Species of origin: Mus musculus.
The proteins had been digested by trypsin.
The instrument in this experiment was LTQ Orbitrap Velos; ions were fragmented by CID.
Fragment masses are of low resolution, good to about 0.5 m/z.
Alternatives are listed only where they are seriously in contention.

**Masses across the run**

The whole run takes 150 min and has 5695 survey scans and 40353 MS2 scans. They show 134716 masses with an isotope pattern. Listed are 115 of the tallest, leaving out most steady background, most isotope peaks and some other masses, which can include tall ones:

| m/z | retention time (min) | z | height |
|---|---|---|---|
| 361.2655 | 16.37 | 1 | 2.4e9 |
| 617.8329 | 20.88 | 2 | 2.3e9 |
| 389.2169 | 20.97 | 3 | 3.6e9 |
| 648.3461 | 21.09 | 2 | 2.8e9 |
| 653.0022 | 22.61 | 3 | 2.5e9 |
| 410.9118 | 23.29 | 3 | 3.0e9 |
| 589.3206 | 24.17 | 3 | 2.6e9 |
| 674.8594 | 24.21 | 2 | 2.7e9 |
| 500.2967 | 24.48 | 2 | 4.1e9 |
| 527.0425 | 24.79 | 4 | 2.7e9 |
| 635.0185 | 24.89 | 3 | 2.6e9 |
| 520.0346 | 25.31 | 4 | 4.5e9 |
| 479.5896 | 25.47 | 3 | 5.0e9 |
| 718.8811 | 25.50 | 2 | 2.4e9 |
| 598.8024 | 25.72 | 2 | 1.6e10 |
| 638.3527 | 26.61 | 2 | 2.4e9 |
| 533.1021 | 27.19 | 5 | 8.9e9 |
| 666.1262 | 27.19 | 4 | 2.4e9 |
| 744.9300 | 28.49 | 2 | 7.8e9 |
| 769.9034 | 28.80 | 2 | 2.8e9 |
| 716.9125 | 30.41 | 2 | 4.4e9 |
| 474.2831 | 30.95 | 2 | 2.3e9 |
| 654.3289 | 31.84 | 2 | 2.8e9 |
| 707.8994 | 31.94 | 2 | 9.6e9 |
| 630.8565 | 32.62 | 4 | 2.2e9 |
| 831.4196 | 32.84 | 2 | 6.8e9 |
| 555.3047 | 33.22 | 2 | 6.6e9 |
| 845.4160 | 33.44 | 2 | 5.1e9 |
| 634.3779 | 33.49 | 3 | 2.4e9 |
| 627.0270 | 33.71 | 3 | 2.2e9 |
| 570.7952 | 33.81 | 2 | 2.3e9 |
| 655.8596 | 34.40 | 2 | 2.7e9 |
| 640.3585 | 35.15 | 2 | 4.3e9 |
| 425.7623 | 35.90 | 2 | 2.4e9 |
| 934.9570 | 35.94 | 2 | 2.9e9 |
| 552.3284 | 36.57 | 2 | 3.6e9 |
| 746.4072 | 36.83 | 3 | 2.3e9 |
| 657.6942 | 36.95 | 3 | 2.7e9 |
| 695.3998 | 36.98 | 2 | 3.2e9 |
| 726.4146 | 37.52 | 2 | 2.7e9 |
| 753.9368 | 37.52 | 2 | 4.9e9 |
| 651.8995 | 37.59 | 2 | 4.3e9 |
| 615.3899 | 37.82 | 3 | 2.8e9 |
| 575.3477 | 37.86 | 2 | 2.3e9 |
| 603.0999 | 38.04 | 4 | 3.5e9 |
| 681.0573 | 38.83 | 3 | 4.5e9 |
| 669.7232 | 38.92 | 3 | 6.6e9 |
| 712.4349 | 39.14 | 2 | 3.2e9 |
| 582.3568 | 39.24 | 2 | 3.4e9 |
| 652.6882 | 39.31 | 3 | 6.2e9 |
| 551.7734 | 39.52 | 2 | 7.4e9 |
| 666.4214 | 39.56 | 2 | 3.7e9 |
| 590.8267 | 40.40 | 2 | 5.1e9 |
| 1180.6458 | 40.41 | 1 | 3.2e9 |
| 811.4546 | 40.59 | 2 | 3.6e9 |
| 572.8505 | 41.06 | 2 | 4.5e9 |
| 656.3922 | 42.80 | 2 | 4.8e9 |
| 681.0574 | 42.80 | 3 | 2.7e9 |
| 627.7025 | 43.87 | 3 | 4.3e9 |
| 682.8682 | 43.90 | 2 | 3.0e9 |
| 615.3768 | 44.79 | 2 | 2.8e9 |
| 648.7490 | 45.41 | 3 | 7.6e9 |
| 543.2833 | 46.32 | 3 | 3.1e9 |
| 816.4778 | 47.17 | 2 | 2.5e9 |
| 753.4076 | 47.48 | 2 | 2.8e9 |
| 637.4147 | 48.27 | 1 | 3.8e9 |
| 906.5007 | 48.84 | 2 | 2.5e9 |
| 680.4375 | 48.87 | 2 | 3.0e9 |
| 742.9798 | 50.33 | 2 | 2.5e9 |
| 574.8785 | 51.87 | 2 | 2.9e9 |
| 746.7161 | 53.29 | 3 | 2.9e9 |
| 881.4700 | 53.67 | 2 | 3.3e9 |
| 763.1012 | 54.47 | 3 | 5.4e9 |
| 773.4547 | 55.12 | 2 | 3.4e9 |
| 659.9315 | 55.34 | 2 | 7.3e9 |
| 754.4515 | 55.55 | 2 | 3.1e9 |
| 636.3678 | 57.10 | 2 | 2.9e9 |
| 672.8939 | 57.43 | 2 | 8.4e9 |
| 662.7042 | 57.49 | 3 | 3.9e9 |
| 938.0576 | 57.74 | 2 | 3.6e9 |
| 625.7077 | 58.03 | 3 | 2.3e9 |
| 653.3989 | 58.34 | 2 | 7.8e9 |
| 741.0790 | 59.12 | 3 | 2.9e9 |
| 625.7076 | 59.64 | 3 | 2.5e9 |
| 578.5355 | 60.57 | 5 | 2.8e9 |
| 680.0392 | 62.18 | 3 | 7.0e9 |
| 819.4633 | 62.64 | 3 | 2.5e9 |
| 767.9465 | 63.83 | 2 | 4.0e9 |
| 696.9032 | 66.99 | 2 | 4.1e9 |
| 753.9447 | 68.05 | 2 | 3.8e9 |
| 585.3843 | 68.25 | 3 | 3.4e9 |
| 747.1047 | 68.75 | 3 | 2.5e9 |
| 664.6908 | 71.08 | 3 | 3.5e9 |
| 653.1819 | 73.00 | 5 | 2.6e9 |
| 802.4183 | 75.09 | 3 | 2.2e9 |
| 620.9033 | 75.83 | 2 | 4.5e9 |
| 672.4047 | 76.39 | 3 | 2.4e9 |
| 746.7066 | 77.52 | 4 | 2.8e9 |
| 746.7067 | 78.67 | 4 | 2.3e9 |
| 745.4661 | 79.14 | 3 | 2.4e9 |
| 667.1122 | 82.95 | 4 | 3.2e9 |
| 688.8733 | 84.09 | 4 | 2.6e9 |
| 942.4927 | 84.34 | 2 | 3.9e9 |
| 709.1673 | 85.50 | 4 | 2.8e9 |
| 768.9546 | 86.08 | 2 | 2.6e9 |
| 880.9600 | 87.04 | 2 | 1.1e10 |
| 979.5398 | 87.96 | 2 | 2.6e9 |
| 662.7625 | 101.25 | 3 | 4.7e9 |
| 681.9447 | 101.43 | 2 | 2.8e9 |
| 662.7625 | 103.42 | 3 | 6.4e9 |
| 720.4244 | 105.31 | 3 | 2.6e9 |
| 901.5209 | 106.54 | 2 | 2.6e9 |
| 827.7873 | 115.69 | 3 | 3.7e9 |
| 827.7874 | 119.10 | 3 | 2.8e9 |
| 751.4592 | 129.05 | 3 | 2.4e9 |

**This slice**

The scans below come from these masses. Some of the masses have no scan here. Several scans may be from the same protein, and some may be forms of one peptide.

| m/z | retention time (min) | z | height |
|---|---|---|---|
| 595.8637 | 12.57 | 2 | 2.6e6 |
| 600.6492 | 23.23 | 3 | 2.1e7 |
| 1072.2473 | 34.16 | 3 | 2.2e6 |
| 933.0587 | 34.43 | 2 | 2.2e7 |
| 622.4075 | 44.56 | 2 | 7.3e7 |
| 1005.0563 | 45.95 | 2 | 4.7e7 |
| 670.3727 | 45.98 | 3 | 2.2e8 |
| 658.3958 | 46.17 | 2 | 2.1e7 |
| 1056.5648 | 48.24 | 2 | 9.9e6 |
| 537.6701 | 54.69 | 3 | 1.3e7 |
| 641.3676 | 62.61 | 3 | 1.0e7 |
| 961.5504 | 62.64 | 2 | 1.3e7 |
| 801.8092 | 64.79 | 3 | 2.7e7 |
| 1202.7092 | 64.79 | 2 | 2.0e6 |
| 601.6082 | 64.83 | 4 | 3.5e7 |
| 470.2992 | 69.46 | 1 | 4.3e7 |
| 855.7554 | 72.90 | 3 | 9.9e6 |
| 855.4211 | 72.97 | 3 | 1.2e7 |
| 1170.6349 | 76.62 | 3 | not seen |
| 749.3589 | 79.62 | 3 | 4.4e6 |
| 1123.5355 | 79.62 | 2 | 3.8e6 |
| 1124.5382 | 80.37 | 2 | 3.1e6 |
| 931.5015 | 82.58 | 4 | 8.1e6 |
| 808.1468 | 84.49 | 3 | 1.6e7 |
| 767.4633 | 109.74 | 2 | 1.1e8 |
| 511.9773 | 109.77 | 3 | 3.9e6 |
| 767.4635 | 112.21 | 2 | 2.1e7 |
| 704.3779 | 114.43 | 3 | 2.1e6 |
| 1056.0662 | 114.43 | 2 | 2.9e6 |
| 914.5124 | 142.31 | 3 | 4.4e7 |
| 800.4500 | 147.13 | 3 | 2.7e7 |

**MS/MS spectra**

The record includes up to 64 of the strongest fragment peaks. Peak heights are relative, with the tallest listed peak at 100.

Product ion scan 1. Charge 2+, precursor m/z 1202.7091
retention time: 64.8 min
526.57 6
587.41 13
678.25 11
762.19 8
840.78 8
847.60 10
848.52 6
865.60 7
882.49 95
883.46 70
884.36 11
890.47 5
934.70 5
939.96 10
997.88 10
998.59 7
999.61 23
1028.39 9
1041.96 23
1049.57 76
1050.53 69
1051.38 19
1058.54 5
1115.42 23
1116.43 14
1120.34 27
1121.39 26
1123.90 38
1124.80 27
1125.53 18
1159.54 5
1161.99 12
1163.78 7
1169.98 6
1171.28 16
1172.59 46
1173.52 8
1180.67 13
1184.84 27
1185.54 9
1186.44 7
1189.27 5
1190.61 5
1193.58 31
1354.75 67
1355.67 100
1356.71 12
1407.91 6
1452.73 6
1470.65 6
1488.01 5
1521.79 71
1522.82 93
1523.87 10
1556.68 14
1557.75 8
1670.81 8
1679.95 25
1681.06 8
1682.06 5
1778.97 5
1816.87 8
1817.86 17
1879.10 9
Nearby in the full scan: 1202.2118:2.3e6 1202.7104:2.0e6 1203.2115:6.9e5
Suggested sequence: [TMT6plex]-K[TMT6plex]FISDK[TMT6plex]DASVVGFFR at M+1 (prob. 0.99)
Source protein: Protein disulfide-isomerase A3 (Pdia3, P27773)
Fragment matches:
| m/z | ion |
|---|---|
| 587.41 | b1 |
| 847.60 | b3 |
| 848.52 | b3 13C |
| 882.49 | y8 |
| 934.70 | b4 |
| 1049.57 | b5 |
| 1193.58 | precursor-18^2 |
| 1354.75 | y10 |
| 1452.73 | y11-17 |
| 1521.79 | b7 |
| 1556.68 | y12 |
| 1557.75 | y12 13C |
| 1679.95 | b9 |
| 1681.06 | b9 13C |
| 1778.97 | b10 |
| 1816.87 | y14 |

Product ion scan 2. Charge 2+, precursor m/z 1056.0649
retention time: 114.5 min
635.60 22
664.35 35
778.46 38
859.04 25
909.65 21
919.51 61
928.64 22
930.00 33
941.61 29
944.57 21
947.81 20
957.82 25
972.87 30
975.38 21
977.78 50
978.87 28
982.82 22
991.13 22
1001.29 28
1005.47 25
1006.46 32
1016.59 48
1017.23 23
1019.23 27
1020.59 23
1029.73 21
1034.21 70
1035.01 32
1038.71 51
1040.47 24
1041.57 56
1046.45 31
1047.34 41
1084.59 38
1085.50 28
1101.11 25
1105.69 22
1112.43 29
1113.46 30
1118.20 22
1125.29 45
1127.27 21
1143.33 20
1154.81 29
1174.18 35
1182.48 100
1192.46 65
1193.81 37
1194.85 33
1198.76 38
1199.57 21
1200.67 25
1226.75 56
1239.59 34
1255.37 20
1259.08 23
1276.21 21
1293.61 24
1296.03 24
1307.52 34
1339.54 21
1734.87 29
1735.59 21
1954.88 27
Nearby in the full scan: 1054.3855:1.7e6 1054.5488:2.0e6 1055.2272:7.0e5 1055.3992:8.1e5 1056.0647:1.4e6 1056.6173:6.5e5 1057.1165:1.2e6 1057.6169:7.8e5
Suggested sequence: [TMT6plex]-SIQFVDWC[Nethylmaleimide]PTGFK[TMT6plex] (prob. 0.90)
Source protein: Tubulin alpha-1B chain (Tuba1b, P05213) (or a close relative)
Fragment matches:
| m/z | ion |
|---|---|
| 664.35 | y4-17 |
| 778.46 | y5 |
| 919.51 | b6 |
| 1006.46 | y6 |
| 1047.34 | precursor-18^2 |
| 1192.46 | y7 |
| 1307.52 | y8 |

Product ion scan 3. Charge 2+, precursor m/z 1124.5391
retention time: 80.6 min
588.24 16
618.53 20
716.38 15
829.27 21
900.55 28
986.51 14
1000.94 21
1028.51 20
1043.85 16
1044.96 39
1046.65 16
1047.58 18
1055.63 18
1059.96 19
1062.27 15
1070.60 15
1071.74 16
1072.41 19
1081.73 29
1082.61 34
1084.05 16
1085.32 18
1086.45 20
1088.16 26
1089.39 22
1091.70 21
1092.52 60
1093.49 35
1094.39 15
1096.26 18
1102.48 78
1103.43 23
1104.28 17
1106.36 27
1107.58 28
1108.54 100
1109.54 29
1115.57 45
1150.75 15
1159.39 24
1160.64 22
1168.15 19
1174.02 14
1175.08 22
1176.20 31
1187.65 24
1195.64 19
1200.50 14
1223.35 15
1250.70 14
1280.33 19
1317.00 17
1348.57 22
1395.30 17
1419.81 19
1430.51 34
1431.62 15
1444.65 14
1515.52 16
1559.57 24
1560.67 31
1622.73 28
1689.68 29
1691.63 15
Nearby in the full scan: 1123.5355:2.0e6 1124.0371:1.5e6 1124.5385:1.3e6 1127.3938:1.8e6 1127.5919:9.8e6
Suggested sequence: [TMT6plex]-SLEEEC[Nethylmaleimide]ESSLC[Nethylmaleimide]TPALR at M+2 (prob. 0.30) or none of these (prob. 0.70)
Source protein: Protein phosphatase 1 regulatory subunit 21 (Ppp1r21, Q3TDD9), if the peptide is right
Fragment matches:
| m/z | ion |
|---|---|
| 1072.41 | y9 |
| 1348.57 | b9 |
| 1689.68 | b11 |

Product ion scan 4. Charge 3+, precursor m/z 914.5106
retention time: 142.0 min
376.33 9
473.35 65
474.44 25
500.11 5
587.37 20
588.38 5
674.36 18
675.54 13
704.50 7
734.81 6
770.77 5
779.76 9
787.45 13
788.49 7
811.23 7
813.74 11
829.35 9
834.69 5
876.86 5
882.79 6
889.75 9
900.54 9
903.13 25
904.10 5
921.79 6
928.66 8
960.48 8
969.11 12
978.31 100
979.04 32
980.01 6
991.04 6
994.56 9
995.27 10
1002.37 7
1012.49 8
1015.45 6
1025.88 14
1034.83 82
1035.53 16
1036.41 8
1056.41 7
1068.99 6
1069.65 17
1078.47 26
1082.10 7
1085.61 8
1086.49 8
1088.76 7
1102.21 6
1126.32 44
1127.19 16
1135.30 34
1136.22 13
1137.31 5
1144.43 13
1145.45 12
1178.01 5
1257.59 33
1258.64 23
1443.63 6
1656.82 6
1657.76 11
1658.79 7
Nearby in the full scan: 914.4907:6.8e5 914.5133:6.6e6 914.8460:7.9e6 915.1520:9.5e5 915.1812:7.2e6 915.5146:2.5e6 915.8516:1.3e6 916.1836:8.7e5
Suggested sequence: [TMT6plex]-QTLDQLSEIGQDVGQLLSNPK[TMT6plex] (prob. 0.99)
Source protein: Utrophin (Utrn, E9Q6R7)
Fragment matches:
| m/z | ion |
|---|---|
| 376.33 | y1 |
| 473.35 | y2 |
| 474.44 | y2 13C |
| 587.37 | y3 |
| 588.38 | y3 13C |
| 674.36 | y4 |
| 779.76 | b12^2 |
| 787.45 | y5 |
| 788.49 | y5 13C |
| 829.35 | b13^2 |
| 900.54 | y6 |
| 969.11 | b16-18^2 |
| 978.31 | b16^2 |
| 1015.45 | b7 |
| 1034.83 | b17^2 |
| 1068.99 | b18-18^2 |
| 1078.47 | b18^2 |
| 1126.32 | b19-18^2 |
| 1135.30 | b19^2 |
| 1144.43 | b8 |
| 1257.59 | b9 |
| 1258.64 | b9 13C |
| 1656.82 | b13 |

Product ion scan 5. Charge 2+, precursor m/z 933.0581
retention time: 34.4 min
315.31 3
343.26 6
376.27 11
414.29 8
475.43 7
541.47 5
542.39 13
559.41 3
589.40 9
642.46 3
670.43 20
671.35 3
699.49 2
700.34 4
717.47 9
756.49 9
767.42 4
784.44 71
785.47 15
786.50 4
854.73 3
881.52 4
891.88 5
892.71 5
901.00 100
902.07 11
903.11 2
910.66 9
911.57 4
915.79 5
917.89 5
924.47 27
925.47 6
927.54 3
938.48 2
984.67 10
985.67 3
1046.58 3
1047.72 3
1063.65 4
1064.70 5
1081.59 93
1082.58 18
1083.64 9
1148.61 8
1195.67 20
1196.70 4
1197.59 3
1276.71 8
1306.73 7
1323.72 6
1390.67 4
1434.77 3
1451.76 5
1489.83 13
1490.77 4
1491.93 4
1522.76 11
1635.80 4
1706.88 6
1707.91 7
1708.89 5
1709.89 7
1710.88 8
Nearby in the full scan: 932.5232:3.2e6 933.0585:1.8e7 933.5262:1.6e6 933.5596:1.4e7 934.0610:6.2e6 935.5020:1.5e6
Suggested sequence: [TMT6plex]-LAQQNPGPLQNVK[TMT6plex] (prob. 0.99)
Source protein: T-cell activation inhibitor, mitochondrial (TCAIM, Q66JZ4)
Fragment matches:
| m/z | ion |
|---|---|
| 315.31 | a1 |
| 343.26 | b1 |
| 376.27 | y1 |
| 414.29 | b2 |
| 475.43 | y2 |
| 541.47 | y8^2 |
| 542.39 | b3 |
| 589.40 | y3 |
| 642.46 | a4 |
| 670.43 | b4 |
| 671.35 | b4 13C |
| 699.49 | y4-18 |
| 700.34 | y4-17 |
| 717.47 | y4 |
| 756.49 | a5 |
| 767.42 | b5-17 |
| 784.44 | b5 |
| 785.47 | b5 13C |
| 881.52 | b6 |
| 927.54 | y6 |
| 938.48 | b7 |
| 984.67 | y7 |
| 985.67 | y7 13C |
| 1063.65 | y8-18 |
| 1064.70 | y8-17 |
| 1081.59 | y8 |
| 1082.58 | y8 13C |
| 1148.61 | b9 |
| 1195.67 | y9 |
| 1196.70 | y9 13C |
| 1276.71 | b10 |
| 1306.73 | y10-17 |
| 1323.72 | y10 |
| 1390.67 | b11 |
| 1434.77 | y11-17 |
| 1451.76 | y11 |
| 1489.83 | b12 |
| 1490.77 | b12 13C |
| 1522.76 | y12 |

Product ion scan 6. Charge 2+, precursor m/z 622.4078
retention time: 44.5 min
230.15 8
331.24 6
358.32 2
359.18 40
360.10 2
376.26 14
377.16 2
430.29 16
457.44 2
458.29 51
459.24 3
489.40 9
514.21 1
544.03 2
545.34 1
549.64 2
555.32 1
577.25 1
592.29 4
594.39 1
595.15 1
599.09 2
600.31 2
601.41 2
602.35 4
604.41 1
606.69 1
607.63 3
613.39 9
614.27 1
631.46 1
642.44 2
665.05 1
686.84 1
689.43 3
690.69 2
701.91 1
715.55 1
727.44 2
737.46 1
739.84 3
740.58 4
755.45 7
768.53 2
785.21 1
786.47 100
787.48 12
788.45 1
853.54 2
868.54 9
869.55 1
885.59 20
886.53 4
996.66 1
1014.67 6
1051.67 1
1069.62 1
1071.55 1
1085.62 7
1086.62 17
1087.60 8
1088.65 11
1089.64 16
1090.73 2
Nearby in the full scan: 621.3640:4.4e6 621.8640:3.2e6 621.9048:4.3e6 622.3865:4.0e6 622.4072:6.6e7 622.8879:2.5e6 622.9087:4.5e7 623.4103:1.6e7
Suggested sequence: [TMT6plex]-EVPSLLK[TMT6plex] (prob. 0.99)
Source protein: Utrophin (Utrn, E9Q6R7)
Fragment matches:
| m/z | ion |
|---|---|
| 331.24 | a1 |
| 359.18 | b1 |
| 360.10 | b1 13C |
| 376.26 | y1 |
| 377.16 | y1 13C |
| 430.29 | a2 |
| 458.29 | b2 |
| 459.24 | b2 13C |
| 489.40 | y2 |
| 602.35 | y3 |
| 613.39 | precursor-18^2 |
| 642.44 | b4 |
| 689.43 | y4 |
| 755.45 | b5 |
| 768.53 | y5-18 |
| 786.47 | y5 |
| 787.48 | y5 13C |
| 868.54 | b6 |
| 869.55 | b6 13C |
| 885.59 | y6 |
| 886.53 | y6 13C |

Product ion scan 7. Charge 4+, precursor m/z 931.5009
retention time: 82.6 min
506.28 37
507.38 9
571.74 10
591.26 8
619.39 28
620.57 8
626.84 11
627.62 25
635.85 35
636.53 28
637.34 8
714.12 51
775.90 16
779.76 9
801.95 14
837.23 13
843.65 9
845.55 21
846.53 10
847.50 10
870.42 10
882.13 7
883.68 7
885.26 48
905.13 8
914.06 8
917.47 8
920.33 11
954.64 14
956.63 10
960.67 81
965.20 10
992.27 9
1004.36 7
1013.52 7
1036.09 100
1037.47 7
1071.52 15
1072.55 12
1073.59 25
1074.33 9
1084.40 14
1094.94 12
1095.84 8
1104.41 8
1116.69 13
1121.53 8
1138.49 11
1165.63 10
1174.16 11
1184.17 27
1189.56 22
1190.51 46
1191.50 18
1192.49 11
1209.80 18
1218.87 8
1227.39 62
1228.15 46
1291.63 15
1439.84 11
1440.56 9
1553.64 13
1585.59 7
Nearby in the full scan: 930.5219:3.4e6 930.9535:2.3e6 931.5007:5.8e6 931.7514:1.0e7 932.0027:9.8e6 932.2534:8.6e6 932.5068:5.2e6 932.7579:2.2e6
Suggested sequence: [TMT6plex]-FEIPEPEPTEADRIAIENGDQPLSAELK[TMT6plex]R (prob. 0.90)
Source protein: Son of sevenless homolog 1 (Sos1, Q62245)
Fragment matches:
| m/z | ion |
|---|---|
| 506.28 | b2 |
| 507.38 | b2 13C |
| 591.26 | a3 |
| 619.39 | b3 |
| 620.57 | b3 13C |
| 635.85 | y9^2 |
| 714.12 | y17^3 |
| 775.90 | y19^3 |
| 843.65 | y13^2 |
| 845.55 | y5 |
| 846.53 | y5 13C |
| 885.26 | y22^3 |
| 960.67 | y24^3 |
| 992.27 | y16^2 |
| 1071.52 | b7 |
| 1072.55 | b7 13C |
| 1084.40 | b17^2 |
| 1227.39 | b20^2 |
| 1291.63 | b21^2 |
| 1439.84 | b24^2 or y24^2 |

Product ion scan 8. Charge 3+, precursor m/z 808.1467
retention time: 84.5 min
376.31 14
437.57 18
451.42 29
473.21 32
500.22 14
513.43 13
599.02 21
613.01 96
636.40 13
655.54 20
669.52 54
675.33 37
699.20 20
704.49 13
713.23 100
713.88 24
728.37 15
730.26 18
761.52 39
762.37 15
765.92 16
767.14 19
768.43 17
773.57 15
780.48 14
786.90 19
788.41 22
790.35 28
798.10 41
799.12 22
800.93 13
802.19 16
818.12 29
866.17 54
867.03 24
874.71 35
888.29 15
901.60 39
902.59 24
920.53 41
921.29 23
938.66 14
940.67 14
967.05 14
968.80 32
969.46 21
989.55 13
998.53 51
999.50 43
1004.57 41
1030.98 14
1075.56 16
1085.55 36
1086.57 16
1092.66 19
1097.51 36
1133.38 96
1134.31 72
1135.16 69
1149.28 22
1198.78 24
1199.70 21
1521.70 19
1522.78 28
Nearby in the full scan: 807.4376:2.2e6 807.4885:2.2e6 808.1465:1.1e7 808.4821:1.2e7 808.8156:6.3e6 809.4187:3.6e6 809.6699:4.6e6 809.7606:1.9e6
Suggested sequence: [TMT6plex]-WAGK[TMT6plex]PPELSPLIC[Nethylmaleimide]AK[TMT6plex] (prob. 0.99)
Source protein: Zinc finger C3HC-type protein 1 (Zc3hc1, Q80YV2)
Fragment matches:
| m/z | ion |
|---|---|
| 376.31 | y1 |
| 451.42 | b4^2 or y5^2 |
| 500.22 | y6^2 or b5^2 |
| 613.01 | b7^2 |
| 669.52 | b8^2 |
| 675.33 | y3 |
| 713.23 | y10^2 or b9^2 |
| 761.52 | y11^2 or b10^2 |
| 788.41 | y4 |
| 802.19 | precursor-18^3 |
| 818.12 | b11^2 |
| 874.71 | b12^2 |
| 901.60 | b4 or y5 |
| 968.80 | y13^2 |
| 998.53 | y6 or b5 |
| 1004.57 | y14^2 |
| 1085.55 | y7 |
| 1086.57 | y7 13C |
| 1198.78 | y8 |
| 1199.70 | y8 13C |
| 1521.70 | y11 or b10 |

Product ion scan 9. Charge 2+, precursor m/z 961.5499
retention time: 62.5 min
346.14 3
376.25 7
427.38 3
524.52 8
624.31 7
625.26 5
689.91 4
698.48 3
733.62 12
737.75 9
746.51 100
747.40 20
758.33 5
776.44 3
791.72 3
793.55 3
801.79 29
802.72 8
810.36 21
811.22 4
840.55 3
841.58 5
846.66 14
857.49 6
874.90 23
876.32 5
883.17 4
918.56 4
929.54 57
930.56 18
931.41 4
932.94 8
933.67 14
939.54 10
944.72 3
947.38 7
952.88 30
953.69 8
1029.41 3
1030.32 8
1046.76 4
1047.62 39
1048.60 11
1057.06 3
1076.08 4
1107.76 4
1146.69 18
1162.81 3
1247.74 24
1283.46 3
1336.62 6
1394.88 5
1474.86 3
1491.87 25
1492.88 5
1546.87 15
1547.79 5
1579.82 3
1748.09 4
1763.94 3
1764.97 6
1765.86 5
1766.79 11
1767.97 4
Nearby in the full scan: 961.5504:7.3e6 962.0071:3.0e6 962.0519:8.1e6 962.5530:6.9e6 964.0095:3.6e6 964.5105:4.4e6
Suggested sequence: [Acetyl]-MEQPFTVNSLK[TMT6plex]K[TMT6plex] (prob. 0.99)
Source protein: AMSH-like protease (Stambpl1, Q76N33)
Fragment matches:
| m/z | ion |
|---|---|
| 376.25 | y1 |
| 624.31 | y7^2 |
| 733.62 | y2 |
| 746.51 | y9^2 |
| 758.33 | b6-18 |
| 776.44 | b6 |
| 810.36 | y10^2 |
| 846.66 | y3 |
| 857.49 | b7-18 |
| 874.90 | y11^2 |
| 933.67 | y4 |
| 1047.62 | y5 |
| 1048.60 | y5 13C |
| 1146.69 | y6 |
| 1247.74 | y7 |
| 1394.88 | y8 |
| 1474.86 | y9-17 |
| 1491.87 | y9 |
| 1492.88 | y9 13C |
| 1546.87 | b11 |
| 1547.79 | b11 13C |

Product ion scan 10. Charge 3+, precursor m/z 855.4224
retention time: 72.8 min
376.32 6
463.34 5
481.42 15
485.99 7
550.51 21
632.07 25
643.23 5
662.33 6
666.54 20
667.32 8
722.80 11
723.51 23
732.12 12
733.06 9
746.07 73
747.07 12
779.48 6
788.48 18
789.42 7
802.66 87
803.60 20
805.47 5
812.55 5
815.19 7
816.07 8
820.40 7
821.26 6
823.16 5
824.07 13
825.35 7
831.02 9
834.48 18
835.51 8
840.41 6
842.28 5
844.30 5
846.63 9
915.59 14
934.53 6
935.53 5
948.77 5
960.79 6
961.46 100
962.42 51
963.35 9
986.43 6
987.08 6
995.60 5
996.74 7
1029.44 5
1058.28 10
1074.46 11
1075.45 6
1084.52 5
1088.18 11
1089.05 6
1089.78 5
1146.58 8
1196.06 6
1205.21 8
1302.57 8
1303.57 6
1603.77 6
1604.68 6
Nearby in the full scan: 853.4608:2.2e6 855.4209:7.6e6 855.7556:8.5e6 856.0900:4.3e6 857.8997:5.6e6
Suggested sequence: [TMT6plex]-LHYPMVEYC[Nethylmaleimide]IPTTSGEDVR (prob. 0.99)
Source protein: Utrophin (Utrn, E9Q6R7)
Fragment matches:
| m/z | ion |
|---|---|
| 481.42 | y9^2 |
| 485.99 | b6^2 |
| 550.51 | b7^2 |
| 632.07 | b8^2 |
| 662.33 | y6 |
| 746.07 | b9^2 |
| 802.66 | b10^2 |
| 961.46 | y9 or y16^2 |
| 986.43 | b14-18^2 |
| 995.60 | b14^2 |
| 1074.46 | y10 |
| 1075.45 | y10 13C |
| 1302.57 | y11 |
| 1303.57 | y11 13C |
| 1603.77 | b10 |
| 1604.68 | b10 13C |

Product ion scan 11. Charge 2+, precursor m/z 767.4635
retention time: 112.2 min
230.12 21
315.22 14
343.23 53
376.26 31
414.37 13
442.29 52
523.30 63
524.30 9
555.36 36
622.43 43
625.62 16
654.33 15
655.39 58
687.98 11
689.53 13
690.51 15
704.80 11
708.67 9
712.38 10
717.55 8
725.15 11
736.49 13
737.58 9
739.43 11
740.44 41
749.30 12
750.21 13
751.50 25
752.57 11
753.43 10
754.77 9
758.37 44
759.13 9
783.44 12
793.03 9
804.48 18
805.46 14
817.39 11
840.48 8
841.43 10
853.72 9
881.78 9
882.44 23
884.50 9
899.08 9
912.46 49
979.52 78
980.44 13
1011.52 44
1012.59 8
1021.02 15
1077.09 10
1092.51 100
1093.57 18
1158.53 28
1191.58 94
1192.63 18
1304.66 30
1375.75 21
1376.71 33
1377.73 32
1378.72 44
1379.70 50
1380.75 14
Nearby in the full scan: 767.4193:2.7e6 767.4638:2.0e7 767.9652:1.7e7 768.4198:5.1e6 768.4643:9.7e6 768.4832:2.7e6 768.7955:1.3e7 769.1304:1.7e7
Suggested sequence: [TMT6plex]-LVLC[Nethylmaleimide]EVFK[TMT6plex] (prob. 0.99)
Source protein: Glutamine synthetase (Glul, P15105)
Fragment matches:
| m/z | ion |
|---|---|
| 315.22 | a1 |
| 343.23 | b1 |
| 376.26 | y1 |
| 414.37 | a2 |
| 442.29 | b2 |
| 523.30 | y2 |
| 524.30 | y2 13C |
| 555.36 | b3 |
| 622.43 | y3 |
| 751.50 | y4 |
| 752.57 | y4 13C |
| 758.37 | precursor-18^2 |
| 783.44 | b4 |
| 884.50 | a5 |
| 912.46 | b5 |
| 979.52 | y5 |
| 980.44 | y5 13C |
| 1011.52 | b6 |
| 1012.59 | b6 13C |
| 1092.51 | y6 |
| 1093.57 | y6 13C |
| 1158.53 | b7 |
| 1191.58 | y7 |
| 1192.63 | y7 13C |

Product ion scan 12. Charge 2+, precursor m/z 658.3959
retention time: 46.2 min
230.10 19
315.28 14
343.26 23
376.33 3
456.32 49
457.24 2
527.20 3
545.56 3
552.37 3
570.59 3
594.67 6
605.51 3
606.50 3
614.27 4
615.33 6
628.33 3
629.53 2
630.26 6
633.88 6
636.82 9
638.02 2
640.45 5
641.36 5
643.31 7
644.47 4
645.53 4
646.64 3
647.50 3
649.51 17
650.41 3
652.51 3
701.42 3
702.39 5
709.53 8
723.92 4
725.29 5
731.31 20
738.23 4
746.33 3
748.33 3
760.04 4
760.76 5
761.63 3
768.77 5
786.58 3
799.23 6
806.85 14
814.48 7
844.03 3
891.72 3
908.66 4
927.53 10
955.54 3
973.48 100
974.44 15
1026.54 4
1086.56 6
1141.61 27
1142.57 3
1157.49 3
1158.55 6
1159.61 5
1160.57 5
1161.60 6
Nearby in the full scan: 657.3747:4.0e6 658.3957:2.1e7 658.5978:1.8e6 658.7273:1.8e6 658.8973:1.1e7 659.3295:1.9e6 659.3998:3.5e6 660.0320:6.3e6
Suggested sequence: [TMT6plex]-LPSSSLLVDR (prob. 0.99)
Source protein: Starch-binding domain-containing protein 1 (Stbd1, Q8C7E7)
Fragment matches:
| m/z | ion |
|---|---|
| 315.28 | a1 |
| 343.26 | b1 |
| 614.27 | b4 |
| 615.33 | y5 |
| 649.51 | precursor-18^2 |
| 701.42 | b5 |
| 702.39 | y6 |
| 814.48 | b6 |
| 927.53 | b7 |
| 955.54 | y9-18 |
| 973.48 | y9 |
| 974.44 | y9 13C |
| 1026.54 | b8 |
| 1141.61 | b9 |
| 1142.57 | b9 13C |

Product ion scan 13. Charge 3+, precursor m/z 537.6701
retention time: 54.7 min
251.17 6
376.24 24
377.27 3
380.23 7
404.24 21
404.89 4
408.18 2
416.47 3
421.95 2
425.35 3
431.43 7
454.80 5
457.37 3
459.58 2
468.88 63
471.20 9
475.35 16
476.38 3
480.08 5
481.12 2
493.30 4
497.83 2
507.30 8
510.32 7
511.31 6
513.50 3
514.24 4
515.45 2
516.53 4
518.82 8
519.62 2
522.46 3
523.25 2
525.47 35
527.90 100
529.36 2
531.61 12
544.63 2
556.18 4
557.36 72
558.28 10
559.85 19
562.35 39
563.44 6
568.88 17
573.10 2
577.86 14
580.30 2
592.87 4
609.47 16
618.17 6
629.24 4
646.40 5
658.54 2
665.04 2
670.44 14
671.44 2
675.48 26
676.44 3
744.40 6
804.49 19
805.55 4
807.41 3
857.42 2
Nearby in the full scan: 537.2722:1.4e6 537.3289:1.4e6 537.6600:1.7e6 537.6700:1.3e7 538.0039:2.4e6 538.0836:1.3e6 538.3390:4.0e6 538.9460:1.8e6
Suggested sequence: [TMT6plex]-IVDIHELSVK[TMT6plex] (prob. 0.99)
Source protein: Son of sevenless homolog 1 (Sos1, Q62245)
Fragment matches:
| m/z | ion |
|---|---|
| 376.24 | y1 |
| 377.27 | y1 13C |
| 404.24 | b5^2 |
| 457.37 | y2-18 |
| 468.88 | b6^2 |
| 471.20 | y6^2 |
| 475.35 | y2 |
| 476.38 | y2 13C |
| 525.47 | b7^2 |
| 527.90 | y7^2 |
| 529.36 | a3 |
| 531.61 | precursor-18^3 |
| 557.36 | b3 |
| 558.28 | b3 13C |
| 559.85 | b8-18^2 |
| 562.35 | y3 |
| 563.44 | y3 13C |
| 568.88 | b8^2 |
| 609.47 | b9-18^2 |
| 670.44 | b4 |
| 671.44 | b4 13C |
| 675.48 | y4 |
| 676.44 | y4 13C |
| 804.49 | y5 |
| 805.55 | y5 13C |
| 807.41 | b5 |

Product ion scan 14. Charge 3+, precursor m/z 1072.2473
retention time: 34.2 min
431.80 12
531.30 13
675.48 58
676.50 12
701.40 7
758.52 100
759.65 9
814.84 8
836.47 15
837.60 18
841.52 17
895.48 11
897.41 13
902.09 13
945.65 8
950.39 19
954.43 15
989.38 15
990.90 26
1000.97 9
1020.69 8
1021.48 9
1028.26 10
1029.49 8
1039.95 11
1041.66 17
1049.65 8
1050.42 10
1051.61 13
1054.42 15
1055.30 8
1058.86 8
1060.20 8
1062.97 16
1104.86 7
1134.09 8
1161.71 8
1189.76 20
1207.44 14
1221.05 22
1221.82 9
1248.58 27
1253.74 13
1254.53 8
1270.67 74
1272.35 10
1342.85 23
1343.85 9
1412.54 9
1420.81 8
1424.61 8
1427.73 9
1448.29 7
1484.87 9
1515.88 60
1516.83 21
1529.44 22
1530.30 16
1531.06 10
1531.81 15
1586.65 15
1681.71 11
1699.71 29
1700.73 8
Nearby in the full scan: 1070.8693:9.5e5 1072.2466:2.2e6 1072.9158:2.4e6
Suggested sequence: [TMT6plex]-MAVTSSSGGSSGSSSSIPSAEK[TMT6plex]VPTTK[TMT6plex] (prob. 0.99)
Source protein: Myosin phosphatase Rho-interacting protein (Mprip, P97434)
Fragment matches:
| m/z | ion |
|---|---|
| 531.30 | b3 |
| 675.48 | y4 |
| 676.50 | y4 13C |
| 701.40 | b5-18 |
| 758.52 | y10^2 |
| 841.52 | b17-18^2 |
| 895.48 | y24^3 |
| 902.09 | y13^2 |
| 945.65 | y14^2 |
| 950.39 | b8 |
| 989.38 | b9-18 or y15^2 |
| 1104.86 | y18^2 |
| 1161.71 | y20^2 |
| 1221.05 | b22^2 |
| 1248.58 | y22^2 |
| 1270.67 | b23^2 |
| 1342.85 | y24^2 |
| 1412.54 | b14 |
| 1427.73 | y26^2 |
| 1515.88 | y10 |
| 1516.83 | y10 13C |
| 1586.65 | b16 |
| 1681.71 | b17-18 |
| 1699.71 | b17 |
| 1700.73 | b17 13C |

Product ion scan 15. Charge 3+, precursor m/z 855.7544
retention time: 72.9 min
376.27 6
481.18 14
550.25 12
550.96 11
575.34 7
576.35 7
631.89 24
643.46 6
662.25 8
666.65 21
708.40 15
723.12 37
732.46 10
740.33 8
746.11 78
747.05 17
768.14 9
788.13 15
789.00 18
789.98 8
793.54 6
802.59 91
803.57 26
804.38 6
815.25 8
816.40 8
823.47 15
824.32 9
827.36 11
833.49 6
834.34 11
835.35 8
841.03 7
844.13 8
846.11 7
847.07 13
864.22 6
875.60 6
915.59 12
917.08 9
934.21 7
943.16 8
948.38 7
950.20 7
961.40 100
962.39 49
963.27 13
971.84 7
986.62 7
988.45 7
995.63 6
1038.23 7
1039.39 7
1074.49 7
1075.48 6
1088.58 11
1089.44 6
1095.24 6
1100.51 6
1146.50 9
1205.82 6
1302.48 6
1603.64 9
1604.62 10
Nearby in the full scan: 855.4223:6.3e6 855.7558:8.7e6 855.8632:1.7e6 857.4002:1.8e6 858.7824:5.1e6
Suggested sequence: [TMT6plex]-LHYPMVEYC[Nethylmaleimide]IPTTSGEDVR at M+1 (prob. 0.99)
Source protein: Utrophin (Utrn, E9Q6R7)
Fragment matches:
| m/z | ion |
|---|---|
| 481.18 | y9^2 |
| 550.25 | b7^2 |
| 575.34 | y5 |
| 631.89 | b8^2 |
| 643.46 | b3 |
| 662.25 | y6 |
| 740.33 | b4 |
| 746.11 | b9^2 |
| 789.00 | y13-18^2 |
| 793.54 | b10-18^2 |
| 802.59 | b10^2 |
| 864.22 | y8 |
| 943.16 | b13-18^2 |
| 961.40 | y9 or y16^2 |
| 986.62 | b14-18^2 |
| 995.63 | b14^2 |
| 1074.49 | y10 |
| 1088.58 | b16^2 |
| 1146.50 | b17^2 |
| 1302.48 | y11 |
| 1603.64 | b10 |
| 1604.62 | b10 13C |

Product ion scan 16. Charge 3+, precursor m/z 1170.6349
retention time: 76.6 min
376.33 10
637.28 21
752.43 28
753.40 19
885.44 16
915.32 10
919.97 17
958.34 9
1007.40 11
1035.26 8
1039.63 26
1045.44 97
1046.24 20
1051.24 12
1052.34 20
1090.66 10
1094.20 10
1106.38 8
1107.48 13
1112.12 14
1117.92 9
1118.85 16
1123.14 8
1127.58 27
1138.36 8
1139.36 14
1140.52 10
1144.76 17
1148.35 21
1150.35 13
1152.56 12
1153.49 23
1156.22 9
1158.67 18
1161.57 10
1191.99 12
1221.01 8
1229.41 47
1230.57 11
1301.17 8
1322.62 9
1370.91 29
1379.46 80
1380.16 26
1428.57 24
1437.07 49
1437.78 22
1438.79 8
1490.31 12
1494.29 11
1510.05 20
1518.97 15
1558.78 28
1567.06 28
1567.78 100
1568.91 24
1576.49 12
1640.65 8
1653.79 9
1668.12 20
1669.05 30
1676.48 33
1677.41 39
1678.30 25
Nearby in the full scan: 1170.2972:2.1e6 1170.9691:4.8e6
Suggested sequence: [TMT6plex]-EYDDNGEGITIFRPLHLANK[TMT6plex]FEDK[TMT6plex] at M+1 (prob. 0.65) or [TMT6plex]-EYDDNGEGITIFRPLHLAN[Deamidated]K[TMT6plex]FEDK[TMT6plex] (prob. 0.05) or [TMT6plex]-EYDDN[Deamidated]GEGITIFRPLHLANK[TMT6plex]FEDK[TMT6plex] (prob. 0.05) or none of these (prob. 0.25)
Source protein: Protein disulfide-isomerase A3 (Pdia3, P27773), if the peptide is right
Fragment matches for the first candidate:
| m/z | ion |
|---|---|
| 376.33 | y1 |
| 637.28 | b3 |
| 752.43 | b4 |
| 919.97 | y20^3 |
| 1045.44 | b23^3 |
| 1051.24 | y23^3 |
| 1052.34 | b7 |
| 1229.41 | y17^2 |
| 1322.62 | y19^2 |
| 1379.46 | y20^2 |
| 1437.07 | y21^2 |
| 1494.29 | y22^2 |
| 1510.05 | b22^2 |
| 1567.78 | b23^2 |

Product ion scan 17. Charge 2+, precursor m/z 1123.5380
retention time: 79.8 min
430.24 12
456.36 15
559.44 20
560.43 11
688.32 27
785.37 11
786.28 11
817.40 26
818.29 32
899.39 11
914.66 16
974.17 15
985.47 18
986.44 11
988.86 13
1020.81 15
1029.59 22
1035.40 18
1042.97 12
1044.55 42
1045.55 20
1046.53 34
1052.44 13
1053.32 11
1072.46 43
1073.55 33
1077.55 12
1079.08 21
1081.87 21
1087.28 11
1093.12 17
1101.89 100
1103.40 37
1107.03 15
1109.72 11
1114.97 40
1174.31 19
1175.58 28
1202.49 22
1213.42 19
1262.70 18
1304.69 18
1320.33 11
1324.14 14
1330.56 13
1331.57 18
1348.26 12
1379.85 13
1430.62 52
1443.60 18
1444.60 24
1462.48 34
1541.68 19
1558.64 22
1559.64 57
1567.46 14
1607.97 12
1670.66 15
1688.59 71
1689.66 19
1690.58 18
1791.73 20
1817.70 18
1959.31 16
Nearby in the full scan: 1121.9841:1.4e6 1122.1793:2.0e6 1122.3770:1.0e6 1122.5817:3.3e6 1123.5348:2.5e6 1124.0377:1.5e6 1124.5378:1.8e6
Suggested sequence: [TMT6plex]-SLEEEC[Nethylmaleimide]ESSLC[Nethylmaleimide]TPALR (prob. 0.99)
Source protein: Protein phosphatase 1 regulatory subunit 21 (Ppp1r21, Q3TDD9)
Fragment matches:
| m/z | ion |
|---|---|
| 430.24 | b2 |
| 456.36 | y4 |
| 688.32 | b4 |
| 785.37 | y6 |
| 817.40 | b5 |
| 985.47 | y8 |
| 986.44 | y8 13C |
| 1072.46 | y9 |
| 1073.55 | y9 13C |
| 1114.97 | precursor-18^2 |
| 1330.56 | b9-18 |
| 1443.60 | b10-18 |
| 1541.68 | y12-17 |
| 1558.64 | y12 |
| 1670.66 | y13-17 |

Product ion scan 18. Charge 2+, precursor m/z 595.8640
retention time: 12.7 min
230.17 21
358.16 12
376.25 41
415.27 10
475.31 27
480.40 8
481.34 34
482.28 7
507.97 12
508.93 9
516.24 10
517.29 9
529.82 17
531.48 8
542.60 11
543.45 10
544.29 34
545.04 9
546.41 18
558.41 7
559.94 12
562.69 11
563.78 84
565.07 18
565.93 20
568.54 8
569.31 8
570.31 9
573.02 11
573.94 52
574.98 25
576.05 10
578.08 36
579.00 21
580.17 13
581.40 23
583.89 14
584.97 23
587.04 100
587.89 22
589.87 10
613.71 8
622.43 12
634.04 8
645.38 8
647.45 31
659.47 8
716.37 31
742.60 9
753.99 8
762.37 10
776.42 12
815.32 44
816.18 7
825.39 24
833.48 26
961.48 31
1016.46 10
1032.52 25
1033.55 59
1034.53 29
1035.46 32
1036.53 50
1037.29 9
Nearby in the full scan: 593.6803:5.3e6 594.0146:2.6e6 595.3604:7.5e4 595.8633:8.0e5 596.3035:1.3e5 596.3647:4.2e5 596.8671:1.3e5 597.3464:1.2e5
Suggested sequence: [TMT6plex]-GQETAVK[TMT6plex] (prob. 0.95)
Source protein: Starch-binding domain-containing protein 1 (Stbd1, Q8C7E7)
Fragment matches:
| m/z | ion |
|---|---|
| 358.16 | y1-18 |
| 376.25 | y1 |
| 415.27 | b2 |
| 475.31 | y2 |
| 516.24 | a3 |
| 544.29 | b3 |
| 546.41 | y3 |
| 587.04 | precursor-18^2 |
| 645.38 | b4 |
| 647.45 | y4 |
| 716.37 | b5 |
| 776.42 | y5 |
| 815.32 | b6 |
| 816.18 | b6 13C |

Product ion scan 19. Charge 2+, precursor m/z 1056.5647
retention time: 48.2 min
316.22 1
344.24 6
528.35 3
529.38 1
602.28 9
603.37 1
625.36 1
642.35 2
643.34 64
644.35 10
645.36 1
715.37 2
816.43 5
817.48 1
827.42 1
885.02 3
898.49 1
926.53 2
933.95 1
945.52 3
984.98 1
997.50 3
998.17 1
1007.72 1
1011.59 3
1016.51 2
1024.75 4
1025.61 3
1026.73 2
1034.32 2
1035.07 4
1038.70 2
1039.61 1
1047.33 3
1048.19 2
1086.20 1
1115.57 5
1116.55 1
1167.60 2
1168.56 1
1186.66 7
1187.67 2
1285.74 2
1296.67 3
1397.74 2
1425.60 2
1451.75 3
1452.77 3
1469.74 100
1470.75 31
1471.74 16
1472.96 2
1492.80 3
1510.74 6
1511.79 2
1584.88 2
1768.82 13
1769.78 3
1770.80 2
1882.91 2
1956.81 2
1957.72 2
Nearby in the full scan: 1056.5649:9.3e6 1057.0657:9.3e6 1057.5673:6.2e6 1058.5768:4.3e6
Suggested sequence: [TMT6plex]-NPSDPSVAGLETIPTATGR (prob. 0.99)
Source protein: Delta(14)-sterol reductase TM7SF2 (Tm7sf2, Q71KT5)
Fragment matches:
| m/z | ion |
|---|---|
| 344.24 | b1 |
| 528.35 | b3 |
| 529.38 | b3 13C |
| 602.28 | y6 |
| 603.37 | y6 13C |
| 643.34 | b4 |
| 644.35 | b4 13C |
| 715.37 | y7 |
| 816.43 | y8 |
| 817.48 | y8 13C |
| 827.42 | b6 |
| 885.02 | y18^2 |
| 926.53 | b7 |
| 945.52 | y9 |
| 997.50 | b8 |
| 1115.57 | y11 |
| 1116.55 | y11 13C |
| 1167.60 | b10 |
| 1186.66 | y12 |
| 1187.67 | y12 13C |
| 1296.67 | b11 |
| 1397.74 | b12 |
| 1451.75 | y15-18 |
| 1469.74 | y15 |
| 1470.75 | y15 13C |
| 1492.80 | b13-18 |
| 1510.74 | b13 |
| 1511.79 | b13 13C |
| 1768.82 | y18 |
| 1769.78 | y18 13C |

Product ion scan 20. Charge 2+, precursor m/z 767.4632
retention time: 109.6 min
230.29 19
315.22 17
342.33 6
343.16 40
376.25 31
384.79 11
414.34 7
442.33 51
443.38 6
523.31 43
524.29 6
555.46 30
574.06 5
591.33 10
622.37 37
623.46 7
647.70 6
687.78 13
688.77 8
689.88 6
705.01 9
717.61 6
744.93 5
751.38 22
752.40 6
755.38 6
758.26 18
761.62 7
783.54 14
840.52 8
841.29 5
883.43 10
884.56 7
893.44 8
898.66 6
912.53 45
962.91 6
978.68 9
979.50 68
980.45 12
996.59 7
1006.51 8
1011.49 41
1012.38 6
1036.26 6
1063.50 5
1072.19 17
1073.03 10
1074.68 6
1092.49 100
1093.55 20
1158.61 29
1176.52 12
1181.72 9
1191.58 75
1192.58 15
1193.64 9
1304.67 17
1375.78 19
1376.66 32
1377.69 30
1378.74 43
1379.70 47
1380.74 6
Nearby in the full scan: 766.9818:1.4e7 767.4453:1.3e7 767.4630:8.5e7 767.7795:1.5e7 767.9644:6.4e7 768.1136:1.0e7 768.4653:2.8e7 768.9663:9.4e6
The same precursor as scan 11, but 3 min earlier. The peaks in common include that scan's b7, y1, y2, y3, y4, y5, y6 and y7.
Suggested sequence: [TMT6plex]-LVLC[Nethylmaleimide]EVFK[TMT6plex] (prob. 0.99)
Source protein: Glutamine synthetase (Glul, P15105)
Fragment matches:
| m/z | ion |
|---|---|
| 315.22 | a1 |
| 343.16 | b1 |
| 376.25 | y1 |
| 414.34 | a2 |
| 442.33 | b2 |
| 443.38 | b2 13C |
| 523.31 | y2 |
| 524.29 | y2 13C |
| 555.46 | b3 |
| 622.37 | y3 |
| 623.46 | y3 13C |
| 751.38 | y4 |
| 752.40 | y4 13C |
| 755.38 | a4 |
| 758.26 | precursor-18^2 |
| 783.54 | b4 |
| 912.53 | b5 |
| 979.50 | y5 |
| 980.45 | y5 13C |
| 1011.49 | b6 |
| 1012.38 | b6 13C |
| 1074.68 | y6-18 |
| 1092.49 | y6 |
| 1093.55 | y6 13C |
| 1158.61 | b7 |
| 1191.58 | y7 |
| 1192.58 | y7 13C |

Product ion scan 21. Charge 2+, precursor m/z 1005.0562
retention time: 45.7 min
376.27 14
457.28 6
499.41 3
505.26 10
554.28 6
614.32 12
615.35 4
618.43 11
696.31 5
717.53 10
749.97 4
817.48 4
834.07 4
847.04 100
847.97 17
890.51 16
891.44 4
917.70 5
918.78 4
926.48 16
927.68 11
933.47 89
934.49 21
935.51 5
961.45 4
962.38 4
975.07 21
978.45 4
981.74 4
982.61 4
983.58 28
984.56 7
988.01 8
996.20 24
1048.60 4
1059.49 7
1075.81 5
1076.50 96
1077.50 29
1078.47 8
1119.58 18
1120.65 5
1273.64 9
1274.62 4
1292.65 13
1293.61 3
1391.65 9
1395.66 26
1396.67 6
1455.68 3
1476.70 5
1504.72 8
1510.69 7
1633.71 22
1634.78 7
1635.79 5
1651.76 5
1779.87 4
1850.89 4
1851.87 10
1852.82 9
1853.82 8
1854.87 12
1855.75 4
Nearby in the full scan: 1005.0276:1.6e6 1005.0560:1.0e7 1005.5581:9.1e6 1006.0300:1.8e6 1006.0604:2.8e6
Suggested sequence: [TMT6plex]-LRDFEADSEVIEK[TMT6plex] (prob. 0.99)
Source protein: Utrophin (Utrn, E9Q6R7)
Fragment matches:
| m/z | ion |
|---|---|
| 376.27 | y1 |
| 499.41 | b2 |
| 505.26 | y2 |
| 614.32 | b3 |
| 615.35 | b3 13C |
| 618.43 | y3 |
| 696.31 | b10^2 |
| 717.53 | y4 |
| 817.48 | b12^2 |
| 834.07 | y12^2 |
| 890.51 | b5 |
| 891.44 | b5 13C |
| 933.47 | y6 |
| 934.49 | y6 13C |
| 961.45 | b6 |
| 996.20 | precursor-18^2 |
| 1059.49 | b7-17 |
| 1076.50 | b7 |
| 1077.50 | b7 13C |
| 1119.58 | y8 |
| 1120.65 | y8 13C |
| 1292.65 | b9 |
| 1293.61 | b9 13C |
| 1391.65 | b10 |
| 1395.66 | y10 |
| 1396.67 | y10 13C |
| 1476.70 | a11 |
| 1504.72 | b11 |
| 1510.69 | y11 |
| 1633.71 | b12 |
| 1634.78 | b12 13C |

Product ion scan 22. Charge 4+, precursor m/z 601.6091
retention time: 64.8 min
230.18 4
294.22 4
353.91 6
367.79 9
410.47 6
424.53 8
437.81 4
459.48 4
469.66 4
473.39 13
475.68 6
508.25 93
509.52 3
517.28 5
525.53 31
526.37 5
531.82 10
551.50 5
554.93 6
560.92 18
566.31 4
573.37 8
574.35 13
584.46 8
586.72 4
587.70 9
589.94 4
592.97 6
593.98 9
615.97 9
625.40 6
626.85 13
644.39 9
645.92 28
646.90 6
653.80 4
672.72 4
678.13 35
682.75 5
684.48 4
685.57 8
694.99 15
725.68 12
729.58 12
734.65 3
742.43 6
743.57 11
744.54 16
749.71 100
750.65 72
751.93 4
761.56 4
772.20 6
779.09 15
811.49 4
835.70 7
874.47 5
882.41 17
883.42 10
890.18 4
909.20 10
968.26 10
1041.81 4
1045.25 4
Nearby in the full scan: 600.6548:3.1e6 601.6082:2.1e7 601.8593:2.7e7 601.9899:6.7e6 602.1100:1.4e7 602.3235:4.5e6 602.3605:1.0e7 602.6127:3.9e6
Suggested sequence: [TMT6plex]-K[TMT6plex]FISDK[TMT6plex]DASVVGFFR (prob. 0.99)
Source protein: Protein disulfide-isomerase A3 (Pdia3, P27773)
Fragment matches:
| m/z | ion |
|---|---|
| 294.22 | b1^2 |
| 367.79 | b2^2 |
| 424.53 | b3^2 |
| 508.25 | y4-18 or b7^3 |
| 525.53 | b5^2 |
| 531.82 | b8^3 |
| 560.92 | b9^3 |
| 593.98 | b10^3 |
| 625.40 | y5 |
| 626.85 | b11^3 |
| 645.92 | b12^3 |
| 678.13 | y10^2 |
| 694.99 | b13^3 or b6-18^2 |
| 734.65 | b2 |
| 761.56 | b7^2 |
| 779.09 | y12^2 |
| 811.49 | y7 |
| 835.70 | y13^2 |
| 882.41 | y8 |
| 883.42 | y8 13C |
| 890.18 | b10^2 |
| 909.20 | y14^2 |
| 968.26 | b12^2 |
| 1041.81 | b13^2 |

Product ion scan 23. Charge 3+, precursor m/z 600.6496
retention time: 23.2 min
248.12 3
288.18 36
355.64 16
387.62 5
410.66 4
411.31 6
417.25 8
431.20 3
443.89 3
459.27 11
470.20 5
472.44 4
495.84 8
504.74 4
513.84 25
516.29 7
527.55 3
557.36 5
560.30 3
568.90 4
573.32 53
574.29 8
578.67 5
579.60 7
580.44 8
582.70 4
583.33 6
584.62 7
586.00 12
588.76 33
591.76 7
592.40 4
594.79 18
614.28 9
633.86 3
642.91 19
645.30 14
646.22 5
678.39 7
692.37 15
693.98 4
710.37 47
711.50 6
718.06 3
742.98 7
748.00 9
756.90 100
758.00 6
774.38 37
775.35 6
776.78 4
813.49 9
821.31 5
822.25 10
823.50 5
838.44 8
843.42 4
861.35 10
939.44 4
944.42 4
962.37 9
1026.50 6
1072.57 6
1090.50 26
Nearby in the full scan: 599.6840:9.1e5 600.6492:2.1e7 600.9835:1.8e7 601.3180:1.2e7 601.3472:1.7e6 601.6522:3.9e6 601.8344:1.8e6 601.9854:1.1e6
Suggested sequence: [TMT6plex]-TQWESTQHGVELR (prob. 0.99)
Source protein: Utrophin (Utrn, E9Q6R7)
Fragment matches:
| m/z | ion |
|---|---|
| 288.18 | y2 |
| 355.64 | y6^2 |
| 417.25 | y3 |
| 459.27 | b2 |
| 470.20 | y8^2 |
| 513.84 | y9^2 |
| 516.29 | y4 |
| 573.32 | y5 |
| 574.29 | y5 13C |
| 594.79 | precursor-18^3 |
| 614.28 | b8^2 |
| 642.91 | b9^2 |
| 645.30 | b3 |
| 646.22 | b3 13C |
| 692.37 | b10^2 or y6-18 |
| 710.37 | y6 |
| 711.50 | y6 13C |
| 748.00 | b11-18^2 |
| 756.90 | b11^2 |
| 774.38 | b4 |
| 775.35 | b4 13C |
| 813.49 | b12^2 |
| 838.44 | y7 |
| 843.42 | b5-18 |
| 861.35 | b5 |
| 939.44 | y8 |
| 944.42 | b6-18 |
| 962.37 | b6 |
| 1026.50 | y9 |
| 1090.50 | b7 |

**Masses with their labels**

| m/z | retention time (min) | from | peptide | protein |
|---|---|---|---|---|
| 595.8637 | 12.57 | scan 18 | [TMT6plex]-GQETAVK[TMT6plex] | Stbd1 |
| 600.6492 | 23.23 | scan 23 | [TMT6plex]-TQWESTQHGVELR | Utrn |
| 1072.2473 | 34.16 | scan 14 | [TMT6plex]-MAVTSSSGGSSGSSSSIPSAEK[TMT6plex]VPTTK[TMT6plex] | Mprip |
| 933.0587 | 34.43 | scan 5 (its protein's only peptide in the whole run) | [TMT6plex]-LAQQNPGPLQNVK[TMT6plex] | TCAIM (rests on one peptide) |
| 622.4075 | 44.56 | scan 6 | [TMT6plex]-EVPSLLK[TMT6plex] | Utrn |
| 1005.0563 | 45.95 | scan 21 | [TMT6plex]-LRDFEADSEVIEK[TMT6plex] | Utrn |
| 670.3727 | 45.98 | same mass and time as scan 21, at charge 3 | [TMT6plex]-LRDFEADSEVIEK[TMT6plex] | Utrn |
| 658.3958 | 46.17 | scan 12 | [TMT6plex]-LPSSSLLVDR | Stbd1 |
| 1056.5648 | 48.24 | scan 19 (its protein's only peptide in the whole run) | [TMT6plex]-NPSDPSVAGLETIPTATGR | Tm7sf2 (rests on one peptide) |
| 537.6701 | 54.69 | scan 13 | [TMT6plex]-IVDIHELSVK[TMT6plex] | Sos1 |
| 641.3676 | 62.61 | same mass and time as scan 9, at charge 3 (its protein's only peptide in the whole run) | [Acetyl]-MEQPFTVNSLK[TMT6plex]K[TMT6plex] | Stambpl1 (rests on one peptide) |
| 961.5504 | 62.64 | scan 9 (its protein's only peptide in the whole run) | [Acetyl]-MEQPFTVNSLK[TMT6plex]K[TMT6plex] | Stambpl1 (rests on one peptide) |
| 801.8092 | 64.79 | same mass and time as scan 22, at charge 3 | [TMT6plex]-K[TMT6plex]FISDK[TMT6plex]DASVVGFFR | Pdia3 |
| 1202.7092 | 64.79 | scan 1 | [TMT6plex]-K[TMT6plex]FISDK[TMT6plex]DASVVGFFR at M+1 | Pdia3 |
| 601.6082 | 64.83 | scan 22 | [TMT6plex]-K[TMT6plex]FISDK[TMT6plex]DASVVGFFR | Pdia3 |
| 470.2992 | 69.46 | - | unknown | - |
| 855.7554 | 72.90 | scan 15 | [TMT6plex]-LHYPMVEYC[Nethylmaleimide]IPTTSGEDVR at M+1 | Utrn |
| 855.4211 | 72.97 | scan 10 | [TMT6plex]-LHYPMVEYC[Nethylmaleimide]IPTTSGEDVR | Utrn |
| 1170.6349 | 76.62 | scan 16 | [TMT6plex]-EYDDNGEGITIFRPLHLANK[TMT6plex]FEDK[TMT6plex] at M+1 (uncertain) | Pdia3, if the peptide is right |
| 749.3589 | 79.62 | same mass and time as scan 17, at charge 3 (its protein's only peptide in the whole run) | [TMT6plex]-SLEEEC[Nethylmaleimide]ESSLC[Nethylmaleimide]TPALR | Ppp1r21 (rests on one peptide) |
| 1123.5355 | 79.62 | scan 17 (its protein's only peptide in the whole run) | [TMT6plex]-SLEEEC[Nethylmaleimide]ESSLC[Nethylmaleimide]TPALR | Ppp1r21 (rests on one peptide) |
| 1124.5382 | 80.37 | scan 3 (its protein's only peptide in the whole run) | [TMT6plex]-SLEEEC[Nethylmaleimide]ESSLC[Nethylmaleimide]TPALR at M+2 (only a guess) | Ppp1r21, if the peptide is right (rests on one peptide) |
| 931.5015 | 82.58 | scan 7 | [TMT6plex]-FEIPEPEPTEADRIAIENGDQPLSAELK[TMT6plex]R | Sos1 |
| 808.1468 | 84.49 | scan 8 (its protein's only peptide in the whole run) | [TMT6plex]-WAGK[TMT6plex]PPELSPLIC[Nethylmaleimide]AK[TMT6plex] | Zc3hc1 (rests on one peptide) |
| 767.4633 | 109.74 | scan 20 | [TMT6plex]-LVLC[Nethylmaleimide]EVFK[TMT6plex] | Glul |
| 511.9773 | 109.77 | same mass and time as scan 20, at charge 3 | [TMT6plex]-LVLC[Nethylmaleimide]EVFK[TMT6plex] | Glul |
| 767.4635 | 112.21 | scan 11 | [TMT6plex]-LVLC[Nethylmaleimide]EVFK[TMT6plex] | Glul |
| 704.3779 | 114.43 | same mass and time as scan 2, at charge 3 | [TMT6plex]-SIQFVDWC[Nethylmaleimide]PTGFK[TMT6plex] | Tuba1b (or a close relative) |
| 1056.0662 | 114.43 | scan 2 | [TMT6plex]-SIQFVDWC[Nethylmaleimide]PTGFK[TMT6plex] | Tuba1b (or a close relative) |
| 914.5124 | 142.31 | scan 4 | [TMT6plex]-QTLDQLSEIGQDVGQLLSNPK[TMT6plex] | Utrn |
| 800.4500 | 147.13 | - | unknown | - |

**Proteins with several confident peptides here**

- Scans 4, 6, 10, 15, 21 and 23: 5 peptides of Utrophin (Utrn, E9Q6R7). These scans cover residues 585-605, 1018-1030, 2177-2183, 2313-2325 and 3107-3125 of its 3430 residues.
- Scans 7 and 13: 2 peptides of Son of sevenless homolog 1 (Sos1, Q62245). These scans cover residues 249-258 and 648-676 of its 1319 residues.
- Scans 12 and 18: 2 peptides of Starch-binding domain-containing protein 1 (Stbd1, Q8C7E7). These scans cover residues 150-156 and 165-174 of its 338 residues.